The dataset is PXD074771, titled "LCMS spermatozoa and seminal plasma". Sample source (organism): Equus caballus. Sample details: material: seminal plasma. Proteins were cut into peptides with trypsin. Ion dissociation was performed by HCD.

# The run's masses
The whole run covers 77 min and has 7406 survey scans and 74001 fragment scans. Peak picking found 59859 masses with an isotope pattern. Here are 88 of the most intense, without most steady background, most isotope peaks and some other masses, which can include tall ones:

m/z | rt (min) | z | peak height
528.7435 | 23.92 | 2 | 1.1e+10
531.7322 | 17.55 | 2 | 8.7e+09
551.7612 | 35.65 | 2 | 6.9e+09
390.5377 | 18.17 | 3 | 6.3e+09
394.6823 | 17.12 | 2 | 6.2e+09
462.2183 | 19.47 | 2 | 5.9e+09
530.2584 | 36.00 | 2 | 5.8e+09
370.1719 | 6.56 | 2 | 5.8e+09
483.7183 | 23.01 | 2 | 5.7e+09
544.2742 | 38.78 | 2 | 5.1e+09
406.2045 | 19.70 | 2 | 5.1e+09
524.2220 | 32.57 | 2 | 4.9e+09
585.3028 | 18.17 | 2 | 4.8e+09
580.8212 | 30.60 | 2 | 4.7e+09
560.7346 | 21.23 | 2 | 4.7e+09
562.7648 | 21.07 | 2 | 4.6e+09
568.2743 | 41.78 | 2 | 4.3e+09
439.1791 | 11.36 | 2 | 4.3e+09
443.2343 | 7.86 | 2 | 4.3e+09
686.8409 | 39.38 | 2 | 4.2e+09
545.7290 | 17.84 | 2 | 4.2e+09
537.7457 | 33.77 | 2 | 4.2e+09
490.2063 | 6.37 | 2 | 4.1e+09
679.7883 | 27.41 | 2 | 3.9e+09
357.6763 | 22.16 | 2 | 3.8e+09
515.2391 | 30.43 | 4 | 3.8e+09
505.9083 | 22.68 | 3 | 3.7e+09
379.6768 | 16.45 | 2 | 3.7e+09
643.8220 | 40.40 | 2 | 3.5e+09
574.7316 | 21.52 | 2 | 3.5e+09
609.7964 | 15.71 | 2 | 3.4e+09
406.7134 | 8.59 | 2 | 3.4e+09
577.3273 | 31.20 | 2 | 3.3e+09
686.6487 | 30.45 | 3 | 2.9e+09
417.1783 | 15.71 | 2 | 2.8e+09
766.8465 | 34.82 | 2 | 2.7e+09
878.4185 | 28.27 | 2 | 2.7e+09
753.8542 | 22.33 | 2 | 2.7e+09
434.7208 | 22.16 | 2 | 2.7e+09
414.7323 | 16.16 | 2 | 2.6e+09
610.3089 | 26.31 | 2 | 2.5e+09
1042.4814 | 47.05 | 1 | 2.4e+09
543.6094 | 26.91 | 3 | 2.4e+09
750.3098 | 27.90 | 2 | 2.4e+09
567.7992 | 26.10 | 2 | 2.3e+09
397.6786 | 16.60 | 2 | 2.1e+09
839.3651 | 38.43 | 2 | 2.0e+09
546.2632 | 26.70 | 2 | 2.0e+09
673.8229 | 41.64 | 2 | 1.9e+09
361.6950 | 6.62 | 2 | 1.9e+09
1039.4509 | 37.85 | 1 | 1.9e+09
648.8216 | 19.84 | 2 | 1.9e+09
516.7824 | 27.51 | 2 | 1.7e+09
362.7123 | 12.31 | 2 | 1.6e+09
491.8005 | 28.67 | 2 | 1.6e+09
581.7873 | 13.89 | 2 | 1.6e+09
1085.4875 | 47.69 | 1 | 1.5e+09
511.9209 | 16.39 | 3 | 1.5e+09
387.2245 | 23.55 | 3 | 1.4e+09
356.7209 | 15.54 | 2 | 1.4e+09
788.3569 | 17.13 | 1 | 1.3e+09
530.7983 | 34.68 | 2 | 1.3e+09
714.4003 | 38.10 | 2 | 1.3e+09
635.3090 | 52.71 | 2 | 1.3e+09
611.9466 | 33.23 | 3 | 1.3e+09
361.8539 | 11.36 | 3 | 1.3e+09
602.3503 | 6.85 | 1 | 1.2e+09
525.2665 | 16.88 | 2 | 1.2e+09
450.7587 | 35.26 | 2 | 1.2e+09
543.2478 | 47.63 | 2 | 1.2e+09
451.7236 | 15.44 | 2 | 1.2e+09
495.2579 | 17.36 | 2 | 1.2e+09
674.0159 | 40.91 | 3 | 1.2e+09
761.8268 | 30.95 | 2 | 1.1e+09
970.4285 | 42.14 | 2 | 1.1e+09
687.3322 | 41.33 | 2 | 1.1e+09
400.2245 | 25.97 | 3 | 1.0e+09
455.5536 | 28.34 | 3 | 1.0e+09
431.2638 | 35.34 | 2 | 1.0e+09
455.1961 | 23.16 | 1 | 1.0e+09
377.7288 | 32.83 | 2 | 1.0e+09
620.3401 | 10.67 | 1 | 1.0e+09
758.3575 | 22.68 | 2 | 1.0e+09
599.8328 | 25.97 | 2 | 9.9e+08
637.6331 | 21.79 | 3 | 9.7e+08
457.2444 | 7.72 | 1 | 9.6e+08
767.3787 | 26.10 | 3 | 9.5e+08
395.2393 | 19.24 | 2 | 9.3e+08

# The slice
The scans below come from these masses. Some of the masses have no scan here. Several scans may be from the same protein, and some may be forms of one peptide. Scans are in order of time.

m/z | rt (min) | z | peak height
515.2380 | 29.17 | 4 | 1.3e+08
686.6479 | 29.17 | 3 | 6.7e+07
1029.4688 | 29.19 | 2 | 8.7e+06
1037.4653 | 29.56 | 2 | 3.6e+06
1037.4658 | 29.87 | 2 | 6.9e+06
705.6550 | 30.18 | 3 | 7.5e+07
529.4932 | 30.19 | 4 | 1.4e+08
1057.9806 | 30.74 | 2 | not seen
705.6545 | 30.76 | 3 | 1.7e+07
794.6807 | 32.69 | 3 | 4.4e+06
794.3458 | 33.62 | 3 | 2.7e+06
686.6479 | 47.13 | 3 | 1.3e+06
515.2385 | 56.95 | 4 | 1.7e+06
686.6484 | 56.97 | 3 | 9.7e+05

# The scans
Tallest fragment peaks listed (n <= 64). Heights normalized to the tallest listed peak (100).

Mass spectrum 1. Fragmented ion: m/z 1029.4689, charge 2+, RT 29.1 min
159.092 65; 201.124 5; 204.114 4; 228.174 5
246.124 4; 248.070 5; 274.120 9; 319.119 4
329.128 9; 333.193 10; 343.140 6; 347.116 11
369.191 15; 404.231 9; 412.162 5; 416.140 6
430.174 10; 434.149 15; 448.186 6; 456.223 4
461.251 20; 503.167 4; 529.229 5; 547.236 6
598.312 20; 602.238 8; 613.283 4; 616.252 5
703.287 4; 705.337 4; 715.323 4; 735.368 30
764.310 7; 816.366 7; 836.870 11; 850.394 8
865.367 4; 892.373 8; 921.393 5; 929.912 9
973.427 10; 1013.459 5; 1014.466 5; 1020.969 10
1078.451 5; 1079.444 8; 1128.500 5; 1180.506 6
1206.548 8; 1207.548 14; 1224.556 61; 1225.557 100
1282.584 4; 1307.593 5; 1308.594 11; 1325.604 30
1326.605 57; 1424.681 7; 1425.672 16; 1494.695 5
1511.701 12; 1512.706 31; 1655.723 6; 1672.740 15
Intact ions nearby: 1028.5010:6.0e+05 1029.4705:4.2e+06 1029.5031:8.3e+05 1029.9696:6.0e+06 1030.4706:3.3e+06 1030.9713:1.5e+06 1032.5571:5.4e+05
Peak annotations:
y2 +WK 333.193
y3 +A 404.231
y4 +G 461.251
y5 +H 598.312
y6 +H 735.368
y7 +D 850.394
y8 +Y 1013.459
y10 +PN 1224.556
y11 +T 1325.604
y12 +V 1424.681
y13 +S 1511.701
b2 +IS 201.124
b4 +WC[+57.0215] 547.236
y10-H2O 1206.548
y11-H2O 1307.593
y13-NH3 1494.695
b3-H2O 369.191
b4-H2O 529.229
b5-H2O 616.252
b6-H2O 715.323
b7-H2O 816.366
internal SW-CO 246.124
internal C[+57.0215]S 248.070
internal SW 274.120
internal WC[+57.0215] 347.116
internal SWC[+57.0215]-H2O 416.140
internal SWC[+57.0215] 434.149
internal C[+57.0215]SVT 448.186
internal PNYDHH 764.310
Imm-W 159.092
y8 iso1 1014.466
Sequence: ISWC[+57.0215]SVTPNYDHHGAWK [firm]
Protein: Seminal plasma protein HSP-1 (P81121)

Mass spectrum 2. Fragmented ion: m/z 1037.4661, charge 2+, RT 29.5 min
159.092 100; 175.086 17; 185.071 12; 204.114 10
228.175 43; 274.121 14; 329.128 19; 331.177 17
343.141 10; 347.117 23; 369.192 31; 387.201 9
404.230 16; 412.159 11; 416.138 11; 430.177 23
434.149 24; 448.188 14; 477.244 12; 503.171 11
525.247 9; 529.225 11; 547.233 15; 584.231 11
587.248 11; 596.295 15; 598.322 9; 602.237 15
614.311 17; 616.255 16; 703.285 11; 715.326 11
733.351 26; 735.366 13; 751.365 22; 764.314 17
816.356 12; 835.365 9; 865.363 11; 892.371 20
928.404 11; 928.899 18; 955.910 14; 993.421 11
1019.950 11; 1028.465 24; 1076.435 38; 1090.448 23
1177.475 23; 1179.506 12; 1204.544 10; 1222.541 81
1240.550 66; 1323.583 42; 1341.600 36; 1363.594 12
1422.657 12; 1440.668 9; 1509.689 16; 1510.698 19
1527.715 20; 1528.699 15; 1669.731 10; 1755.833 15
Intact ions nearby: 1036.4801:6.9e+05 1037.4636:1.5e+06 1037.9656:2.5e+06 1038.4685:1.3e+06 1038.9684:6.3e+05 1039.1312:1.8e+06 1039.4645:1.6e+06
Compared with scan 1, this peptide measures about 15.99 Da heavier. The peaks in common include that scan's b4. Moved by the same mass: scan 1's y4 to 477.244, y5 to 614.311, y6 to 751.365, y10 to 1240.550, y11 to 1341.600.
Peak annotations:
y4 477.244
y5 +H 614.311
y6 +H 751.365
y10 1240.550
y11 +T 1341.600
y12 +V 1440.668
y13 +S 1527.715
b3 +ISW 387.201
b4 +C[+57.0215] 547.233
b11 1323.583
y2-H2O 331.177
y10-H2O 1222.541
y12-H2O 1422.657
y13-H2O 1509.689
y13-NH3 1510.698
y14-H2O 1669.731
y14-H2O(2+) 835.365
y15-H2O(2+) 928.404
y15-NH3(2+) 928.899
b3-H2O 369.192
b4-H2O 529.225
b5-H2O 616.255
b6-H2O 715.326
b7-H2O 816.356
b16-NH3(2+) 955.910
precursor-H2O(2+) 1028.465
internal SW 274.121
internal WC[+57.0215] 347.117
internal SWC[+57.0215]-H2O 416.138
internal SWC[+57.0215] 434.149
internal C[+57.0215]SVT 448.188
internal PNYDHH 764.314
Imm-W 159.092
Sequence: ISWC[+57.0215]SVTPNYDHHGAW[+15.9949]K [fair]
Protein: Seminal plasma protein HSP-1 (P81121), if the peptide is right

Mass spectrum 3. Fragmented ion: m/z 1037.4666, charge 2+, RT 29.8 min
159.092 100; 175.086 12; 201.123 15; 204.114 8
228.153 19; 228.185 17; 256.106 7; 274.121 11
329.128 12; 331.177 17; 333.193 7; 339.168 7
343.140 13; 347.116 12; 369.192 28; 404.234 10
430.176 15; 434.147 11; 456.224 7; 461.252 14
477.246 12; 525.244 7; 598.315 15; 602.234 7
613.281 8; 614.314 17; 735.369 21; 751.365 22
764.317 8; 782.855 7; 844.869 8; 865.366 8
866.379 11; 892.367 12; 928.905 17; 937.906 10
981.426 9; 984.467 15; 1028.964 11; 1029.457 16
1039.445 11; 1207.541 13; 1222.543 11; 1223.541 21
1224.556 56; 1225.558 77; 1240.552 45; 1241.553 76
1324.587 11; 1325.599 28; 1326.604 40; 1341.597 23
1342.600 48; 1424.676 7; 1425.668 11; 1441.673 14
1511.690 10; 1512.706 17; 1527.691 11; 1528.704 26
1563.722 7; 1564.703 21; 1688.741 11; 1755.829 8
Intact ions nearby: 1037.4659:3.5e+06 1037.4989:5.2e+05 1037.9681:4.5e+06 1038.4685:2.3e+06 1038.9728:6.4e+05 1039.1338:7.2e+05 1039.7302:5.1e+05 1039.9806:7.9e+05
Peak annotations:
y2 +WK 333.193
y3 +A 404.234
y4 +G 461.252
y5 +H 598.315
y6 +H[+15.9949] 751.365
y8 +YD 1029.457
y10 +PN 1240.552
y11 +T 1341.597
y13 +SV 1527.691
b2 +IS 201.123
y10-H2O 1222.543
y10-NH3 1223.541
y11-NH3 1324.587
y15-NH3(2+) 928.905
b3-H2O 369.192
precursor-NH3(2+) 1028.964
internal SWC[+57.0215] 434.147
Imm-W 159.092
Sequence: ISWC[+57.0215]SVTPNYDH[+15.9949]HGAWK [tentative] / ISWC[+57.0215]SVTPNYDHH[+15.9949]GAWK [speculative]
The doubt is over which residue is modified.
Protein: Seminal plasma protein HSP-1 (P81121), if the peptide is right

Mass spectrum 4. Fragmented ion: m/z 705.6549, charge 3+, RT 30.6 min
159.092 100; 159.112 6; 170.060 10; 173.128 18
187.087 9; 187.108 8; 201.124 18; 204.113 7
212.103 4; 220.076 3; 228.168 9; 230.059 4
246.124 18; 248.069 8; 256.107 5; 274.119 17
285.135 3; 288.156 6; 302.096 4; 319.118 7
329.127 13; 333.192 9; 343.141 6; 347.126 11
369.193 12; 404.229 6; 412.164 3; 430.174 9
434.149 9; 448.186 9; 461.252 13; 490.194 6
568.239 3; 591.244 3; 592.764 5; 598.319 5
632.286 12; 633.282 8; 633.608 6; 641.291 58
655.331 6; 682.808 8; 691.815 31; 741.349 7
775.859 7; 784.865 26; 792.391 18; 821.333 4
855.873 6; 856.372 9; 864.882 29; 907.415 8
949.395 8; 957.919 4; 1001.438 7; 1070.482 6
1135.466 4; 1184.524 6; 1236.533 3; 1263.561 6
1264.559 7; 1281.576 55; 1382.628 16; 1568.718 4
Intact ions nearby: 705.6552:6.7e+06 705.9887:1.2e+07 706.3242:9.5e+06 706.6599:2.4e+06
Relative to scan 1, the neutral mass is about 57.02 Da heavier. Recurring here: scan 1's b2, y2, y3 and y4. Shifted by that mass: scan 1's y5 to 655.331, y6 to 792.391, y7 to 907.415, y8 to 1070.482, y10 to 1281.576.
Peak annotations:
y2 +WK 333.192
y3 +A 404.229
y4 +G 461.252
y5 +H[+57.0215] 655.331
y6 +H 792.391
y7 +D 907.415
y8 +Y 1070.482
y9 +N 1184.524
y9(2+) 592.764
y10 +P 1281.576
y10(2+) 641.291
y11 +T 1382.628
y11(2+) 691.815
y12(2+) +V 741.349
y13 +S 1568.718
y13(2+) 784.865
y14(2+) +C[+57.0215] 864.882
y15(2+) +W 957.919
y16(2+) +S 1001.438
b2 +IS 201.124
b14(2+) 856.372
y10-H2O 1263.561
y10-NH3 1264.559
y10-H2O(2+) 632.286
y11-H2O(2+) 682.808
y13-H2O(2+) 775.859
y14-H2O(2+) 855.873
b3-H2O 369.193
a2 173.128
internal SV-CO 159.112
internal SV 187.108
internal PN 212.103
internal C[+57.0215]S-CO 220.076
internal C[+57.0215]S-H2O 230.059
internal SW-CO 246.124
internal C[+57.0215]S 248.069
internal SW-H2O 256.107
internal SW 274.119
internal SVT 288.156
internal SWC[+57.0215] 434.149
internal C[+57.0215]SVT 448.186
internal PNYD 490.194
internal PNYDHH[+57.0215] 821.333
Imm-W 159.092
Sequence: ISWC[+57.0215]SVTPNYDHH[+57.0215]GAWK [tentative] / ISWC[+57.0215]SVTPNYDH[+57.0215]HGAWK [speculative]
The doubt is over which residue is modified.
Protein: Seminal plasma protein HSP-1 (P81121), if the peptide is right

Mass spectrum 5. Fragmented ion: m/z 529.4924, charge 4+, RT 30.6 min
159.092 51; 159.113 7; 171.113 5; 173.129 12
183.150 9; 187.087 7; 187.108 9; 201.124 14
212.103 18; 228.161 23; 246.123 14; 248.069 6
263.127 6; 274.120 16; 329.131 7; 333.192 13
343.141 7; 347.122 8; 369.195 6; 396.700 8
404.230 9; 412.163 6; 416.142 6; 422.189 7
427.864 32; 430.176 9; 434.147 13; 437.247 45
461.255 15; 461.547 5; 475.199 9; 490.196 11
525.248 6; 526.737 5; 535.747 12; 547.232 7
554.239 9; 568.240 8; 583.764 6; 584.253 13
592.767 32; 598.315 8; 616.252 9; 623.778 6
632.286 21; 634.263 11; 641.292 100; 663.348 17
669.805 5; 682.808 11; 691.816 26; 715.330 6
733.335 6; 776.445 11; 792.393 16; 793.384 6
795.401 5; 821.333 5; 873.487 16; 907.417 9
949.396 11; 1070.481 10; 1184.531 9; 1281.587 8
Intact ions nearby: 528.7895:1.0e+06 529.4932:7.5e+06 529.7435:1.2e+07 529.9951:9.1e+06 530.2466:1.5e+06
Against scan 1, this peptide measures about 57.02 Da heavier. Recurring here: that scan's b2, b4, y2, y3, y4 and y5. Shifted by that mass: scan 1's y6 to 792.393, y7 to 907.417, y8 to 1070.481, y10 to 1281.587.
Peak annotations:
y2 +WK 333.192
y3 +A 404.230
y4 +G 461.255
y5 +H 598.315
y6 +H[+57.0215] 792.393
y6(2+) 396.700
y7 +D 907.417
y8 +Y 1070.481
y8(2+) 535.747
y9 +N 1184.531
y9(2+) 592.767
y10 +P 1281.587
y10(2+) 641.292
y10(3+) 427.864
y11(2+) +T 691.816
y11(3+) 461.547
b2 +IS 201.124
b4 +WC[+57.0215] 547.232
b5 +S 634.263
b6 +V 733.335
y8-H2O(2+) 526.737
y9-H2O(2+) 583.764
y9-NH3(2+) 584.253
y10-H2O(2+) 632.286
y11-H2O(2+) 682.808
b3-H2O 369.195
b5-H2O 616.252
b6-H2O 715.330
a2 173.129
internal SV-CO 159.113
internal SV 187.108
internal PN 212.103
internal SW-CO 246.123
internal C[+57.0215]S 248.069
internal SW 274.120
internal SWC[+57.0215]-H2O 416.142
internal SWC[+57.0215] 434.147
internal PNYD 490.196
internal PNYDH[+57.0215]H 821.333
Imm-W 159.092
Sequence: ISWC[+57.0215]SVTPNYDH[+57.0215]HGAWK [fair] / ISWC[+57.0215]SVTPNYDHH[+57.0215]GAWK [speculative]
The doubt is over which residue is modified.
Protein: Seminal plasma protein HSP-1 (P81121), if the peptide is right

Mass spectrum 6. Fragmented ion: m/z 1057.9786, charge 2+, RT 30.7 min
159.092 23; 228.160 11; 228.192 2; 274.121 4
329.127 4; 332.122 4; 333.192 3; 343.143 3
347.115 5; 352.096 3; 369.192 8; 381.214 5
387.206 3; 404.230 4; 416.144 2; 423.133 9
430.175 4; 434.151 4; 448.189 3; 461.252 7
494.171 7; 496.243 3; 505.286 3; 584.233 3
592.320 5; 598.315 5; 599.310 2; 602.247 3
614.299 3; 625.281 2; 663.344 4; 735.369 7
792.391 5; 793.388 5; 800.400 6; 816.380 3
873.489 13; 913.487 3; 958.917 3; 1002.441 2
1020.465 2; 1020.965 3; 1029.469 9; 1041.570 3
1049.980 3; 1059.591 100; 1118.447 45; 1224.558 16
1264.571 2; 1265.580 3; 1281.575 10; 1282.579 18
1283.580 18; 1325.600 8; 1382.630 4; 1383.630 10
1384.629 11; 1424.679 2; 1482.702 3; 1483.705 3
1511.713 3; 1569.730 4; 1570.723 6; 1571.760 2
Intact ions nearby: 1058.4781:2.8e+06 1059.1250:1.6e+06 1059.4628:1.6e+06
Peak annotations: nothing assigned
Sequence: unassigned

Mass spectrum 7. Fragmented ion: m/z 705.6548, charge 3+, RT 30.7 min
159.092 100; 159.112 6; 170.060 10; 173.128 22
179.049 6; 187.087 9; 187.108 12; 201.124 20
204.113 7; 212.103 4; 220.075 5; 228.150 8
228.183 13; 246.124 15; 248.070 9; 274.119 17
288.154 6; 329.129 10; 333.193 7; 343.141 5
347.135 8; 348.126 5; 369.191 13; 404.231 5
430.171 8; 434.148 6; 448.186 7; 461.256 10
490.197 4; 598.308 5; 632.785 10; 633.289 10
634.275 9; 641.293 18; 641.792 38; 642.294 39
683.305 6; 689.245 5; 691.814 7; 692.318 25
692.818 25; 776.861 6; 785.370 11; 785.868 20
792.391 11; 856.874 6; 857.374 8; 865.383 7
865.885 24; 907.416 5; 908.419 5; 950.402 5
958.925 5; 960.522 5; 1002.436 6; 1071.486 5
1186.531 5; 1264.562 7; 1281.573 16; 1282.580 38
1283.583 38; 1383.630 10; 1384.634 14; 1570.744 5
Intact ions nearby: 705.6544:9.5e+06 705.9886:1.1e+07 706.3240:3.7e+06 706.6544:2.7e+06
Compared with scan 1, this peptide measures about 57.02 Da heavier. Recurring here: scan 1's b2, y2, y3, y4 and y5. Shifted by that mass: scan 1's y6 to 792.391, y7 to 907.416, y10 to 1281.573.
Peak annotations:
y2 +WK 333.193
y3 +A 404.231
y4 +G 461.256
y5 +H 598.308
y6 +H[+57.0215] 792.391
y7 +D 907.416
y10 +PNY 1281.573
y10(2+) 641.293
y11(2+) +T 691.814
b2 +IS 201.124
b5 +WC[+57.0215]S 634.275
y10-NH3 1264.562
y10-NH3(2+) 632.785
y11-NH3(2+) 683.305
b3-H2O 369.191
a2 173.128
internal SVT 288.154
internal SWC[+57.0215] 434.148
internal C[+57.0215]SVT 448.186
internal PNYD 490.197
Imm-W 159.092
y10-NH3(2+) iso1 633.289
y7 iso1 908.419
Sequence: ISWC[+57.0215]SVTPNYDH[+57.0215]HGAWK [fair]
Protein: Seminal plasma protein HSP-1 (P81121), if the peptide is right

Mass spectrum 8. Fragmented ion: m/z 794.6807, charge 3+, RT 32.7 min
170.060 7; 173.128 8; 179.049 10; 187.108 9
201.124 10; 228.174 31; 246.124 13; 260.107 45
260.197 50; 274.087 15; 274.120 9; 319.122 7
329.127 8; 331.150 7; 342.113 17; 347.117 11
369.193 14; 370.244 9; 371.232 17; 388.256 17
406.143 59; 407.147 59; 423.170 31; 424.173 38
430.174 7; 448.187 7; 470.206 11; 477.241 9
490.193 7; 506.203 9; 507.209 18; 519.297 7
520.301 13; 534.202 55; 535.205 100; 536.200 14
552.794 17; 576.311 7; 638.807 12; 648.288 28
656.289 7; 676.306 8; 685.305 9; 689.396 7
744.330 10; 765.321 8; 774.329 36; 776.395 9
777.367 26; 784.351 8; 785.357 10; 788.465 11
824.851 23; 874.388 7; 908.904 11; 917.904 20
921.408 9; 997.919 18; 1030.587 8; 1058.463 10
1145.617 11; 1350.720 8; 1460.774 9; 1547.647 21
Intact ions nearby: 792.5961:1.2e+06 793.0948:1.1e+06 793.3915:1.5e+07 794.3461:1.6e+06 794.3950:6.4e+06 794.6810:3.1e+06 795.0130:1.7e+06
Peak annotations:
y1 +C[+57.0215] 179.049
y2 +Y 342.113
y3 +K 470.206
y4 +W 656.289
y6 +GA 784.351
y7 +H 921.408
y8 +H 1058.463
y12 1547.647
y12(2+) 774.329
y13(2+) +T 824.851
y14(2+) +V 874.388
y15(2+) +S 917.904
y16(2+) +C[+57.0215] 997.919
b2 +IS 201.124
y12-H2O(2+) 765.321
y15-H2O(2+) 908.904
b3-H2O 369.193
a2 173.128
internal C[+57.0215]SVT 448.187
internal PNYD 490.193
y6 iso1 785.357
Sequence: ISWC[+57.0215]SVTPNYDHHGAWKYC[+57.0215] isolated at M+1 [firm]
Protein: Seminal plasma protein HSP-1 (P81121)

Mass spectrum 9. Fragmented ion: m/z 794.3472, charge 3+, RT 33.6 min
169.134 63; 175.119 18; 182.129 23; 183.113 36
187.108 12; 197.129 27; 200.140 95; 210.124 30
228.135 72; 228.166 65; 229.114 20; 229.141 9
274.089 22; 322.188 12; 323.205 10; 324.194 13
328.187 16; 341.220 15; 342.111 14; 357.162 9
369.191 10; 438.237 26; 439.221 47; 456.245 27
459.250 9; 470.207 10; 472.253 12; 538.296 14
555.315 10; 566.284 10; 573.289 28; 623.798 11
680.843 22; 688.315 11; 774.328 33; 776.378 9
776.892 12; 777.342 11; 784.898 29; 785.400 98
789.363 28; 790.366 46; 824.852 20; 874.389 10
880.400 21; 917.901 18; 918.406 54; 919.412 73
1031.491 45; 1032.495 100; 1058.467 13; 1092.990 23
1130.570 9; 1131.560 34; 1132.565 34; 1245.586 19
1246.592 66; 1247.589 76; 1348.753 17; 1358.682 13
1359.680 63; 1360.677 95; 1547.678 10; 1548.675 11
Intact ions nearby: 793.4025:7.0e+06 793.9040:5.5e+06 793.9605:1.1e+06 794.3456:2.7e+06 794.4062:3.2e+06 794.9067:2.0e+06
Peak annotations:
y2 +YC[+57.0215] 342.111
y3 +K 470.207
y8 1058.467
y12(2+) 774.328
y13(2+) +T 824.852
y14(2+) +V 874.389
y15(2+) +S 917.901
b2-H2O 183.113
b3-H2O 369.191
b18-H2O(2+) 1092.990
Sequence: ISWC[+57.0215]SVTPNYDHHGAWKYC[+57.0215] [good]
Protein: Seminal plasma protein HSP-1 (P81121)
Probably co-isolated: QVIDVLETDNHFR (2+, m/z 793.40): y1 175.119, b2 228.135, y2 322.188, b3 341.220, b4 456.245, b5 555.315, y4 573.289, y5 688.315, y6 789.363, y7 918.406, y8 1031.491, y10 1245.586

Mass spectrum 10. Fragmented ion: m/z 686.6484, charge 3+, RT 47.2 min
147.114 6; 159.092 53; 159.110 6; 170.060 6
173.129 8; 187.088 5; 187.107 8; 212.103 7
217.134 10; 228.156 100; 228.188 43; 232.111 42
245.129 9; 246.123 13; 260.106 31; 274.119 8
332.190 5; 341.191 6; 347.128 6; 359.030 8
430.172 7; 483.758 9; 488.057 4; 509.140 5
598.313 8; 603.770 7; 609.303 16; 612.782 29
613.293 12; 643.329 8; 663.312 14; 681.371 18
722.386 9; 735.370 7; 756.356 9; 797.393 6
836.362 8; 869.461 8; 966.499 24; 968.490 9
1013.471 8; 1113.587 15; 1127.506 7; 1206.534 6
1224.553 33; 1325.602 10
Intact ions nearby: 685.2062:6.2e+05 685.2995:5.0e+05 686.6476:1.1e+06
Same neutral mass as scan 1, at another charge, but 18 min later. The peaks in common include that scan's y5, y6, y8, y10 and y11.
Peak annotations:
y1 +K 147.114
y5 598.313
y6 +H 735.370
y8 +YD 1013.471
y9 +N 1127.506
y10 +P 1224.553
y10(2+) 612.782
y11 +T 1325.602
y11(2+) 663.312
y13(2+) +SV 756.356
y14(2+) +C[+57.0215] 836.362
y10-H2O 1206.534
y10-H2O(2+) 603.770
a2 173.129
Imm-W 159.092
Sequence: ISWC[+57.0215]SVTPNYDHHGAWK [firm]
Protein: Seminal plasma protein HSP-1 (P81121)

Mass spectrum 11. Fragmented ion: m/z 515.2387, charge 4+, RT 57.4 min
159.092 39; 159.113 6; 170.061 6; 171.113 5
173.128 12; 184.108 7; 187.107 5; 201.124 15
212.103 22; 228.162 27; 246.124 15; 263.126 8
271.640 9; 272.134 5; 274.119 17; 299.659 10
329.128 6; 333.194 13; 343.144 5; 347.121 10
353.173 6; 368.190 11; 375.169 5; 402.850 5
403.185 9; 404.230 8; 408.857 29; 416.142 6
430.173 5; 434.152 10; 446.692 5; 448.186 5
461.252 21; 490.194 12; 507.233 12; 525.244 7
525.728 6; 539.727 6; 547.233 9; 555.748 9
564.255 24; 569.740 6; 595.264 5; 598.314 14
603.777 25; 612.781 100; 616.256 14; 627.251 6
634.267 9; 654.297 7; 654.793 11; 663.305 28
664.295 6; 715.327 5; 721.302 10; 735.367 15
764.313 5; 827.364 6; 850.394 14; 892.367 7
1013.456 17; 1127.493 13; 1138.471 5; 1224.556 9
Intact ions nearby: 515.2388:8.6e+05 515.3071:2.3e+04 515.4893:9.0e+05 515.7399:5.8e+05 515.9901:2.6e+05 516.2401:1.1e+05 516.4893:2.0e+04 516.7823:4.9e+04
The same neutral mass as scan 10, in a different charge state, but 10 min later. Recurring here: scan 10's y5, y6, y8, y9, y10, y10(2+) and y11(2+).
Peak annotations:
y2 +WK 333.194
y3 +A 404.230
y4 +G 461.252
y5 +H 598.314
y5(2+) 299.659
y6 +H 735.367
y6(2+) 368.190
y7 +D 850.394
y8 +Y 1013.456
y8(2+) 507.233
y9 +N 1127.493
y9(2+) 564.255
y10 +P 1224.556
y10(2+) 612.781
y10(3+) 408.857
y11(2+) +T 663.305
b2 +IS 201.124
b4 +WC[+57.0215] 547.233
b5 +S 634.267
y9-NH3(2+) 555.748
y10-H2O(2+) 603.777
y11-H2O(2+) 654.297
y11-NH3(2+) 654.793
y14-H2O(2+) 827.364
b5-H2O 616.256
b6-H2O 715.327
a2 173.128
internal SV-CO 159.113
internal PN-CO 184.108
internal SV 187.107
internal PN 212.103
internal SW-CO 246.124
internal SW 274.119
internal PNY 375.169
internal HHGA 403.185
internal SWC[+57.0215]-H2O 416.142
internal SWC[+57.0215] 434.152
internal C[+57.0215]SVT 448.186
internal PNYD 490.194
internal PNYDH 627.251
internal PNYDHH 764.313
Imm-W 159.092
Sequence: ISWC[+57.0215]SVTPNYDHHGAWK [firm]
Protein: Seminal plasma protein HSP-1 (P81121)

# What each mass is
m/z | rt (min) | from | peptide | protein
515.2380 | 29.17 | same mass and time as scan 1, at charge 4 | ISWC[+57.0215]SVTPNYDHHGAWK | Seminal plasma protein HSP-1 (P81121)
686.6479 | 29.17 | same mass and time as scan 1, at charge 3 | ISWC[+57.0215]SVTPNYDHHGAWK | Seminal plasma protein HSP-1 (P81121)
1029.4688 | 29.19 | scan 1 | ISWC[+57.0215]SVTPNYDHHGAWK | Seminal plasma protein HSP-1 (P81121)
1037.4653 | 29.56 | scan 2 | ISWC[+57.0215]SVTPNYDHHGAW[+15.9949]K (uncertain) | Seminal plasma protein HSP-1 (P81121), if the peptide is right
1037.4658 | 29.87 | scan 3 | ISWC[+57.0215]SVTPNYDH[+15.9949]HGAWK (only a guess) | Seminal plasma protein HSP-1 (P81121), if the peptide is right
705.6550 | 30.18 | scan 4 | ISWC[+57.0215]SVTPNYDHH[+57.0215]GAWK (uncertain) | Seminal plasma protein HSP-1 (P81121), if the peptide is right
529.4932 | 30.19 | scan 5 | ISWC[+57.0215]SVTPNYDH[+57.0215]HGAWK (uncertain) | Seminal plasma protein HSP-1 (P81121), if the peptide is right
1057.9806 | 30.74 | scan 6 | unknown | -
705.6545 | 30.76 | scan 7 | ISWC[+57.0215]SVTPNYDH[+57.0215]HGAWK (uncertain) | Seminal plasma protein HSP-1 (P81121), if the peptide is right
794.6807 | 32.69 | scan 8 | ISWC[+57.0215]SVTPNYDHHGAWKYC[+57.0215] isolated at M+1 | Seminal plasma protein HSP-1 (P81121)
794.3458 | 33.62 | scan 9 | ISWC[+57.0215]SVTPNYDHHGAWKYC[+57.0215] | Seminal plasma protein HSP-1 (P81121)
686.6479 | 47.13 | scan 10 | ISWC[+57.0215]SVTPNYDHHGAWK | Seminal plasma protein HSP-1 (P81121)
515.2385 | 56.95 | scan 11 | ISWC[+57.0215]SVTPNYDHHGAWK | Seminal plasma protein HSP-1 (P81121)
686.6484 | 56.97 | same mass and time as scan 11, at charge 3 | ISWC[+57.0215]SVTPNYDHHGAWK | Seminal plasma protein HSP-1 (P81121)

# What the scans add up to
- Scans 1, 8, 9, 10 and 11: 2 peptides of Seminal plasma protein HSP-1 (P81121). These scans cover residues 102-120 of its 120 residues. Scans 2, 3, 4, 5 and 7 may belong here too.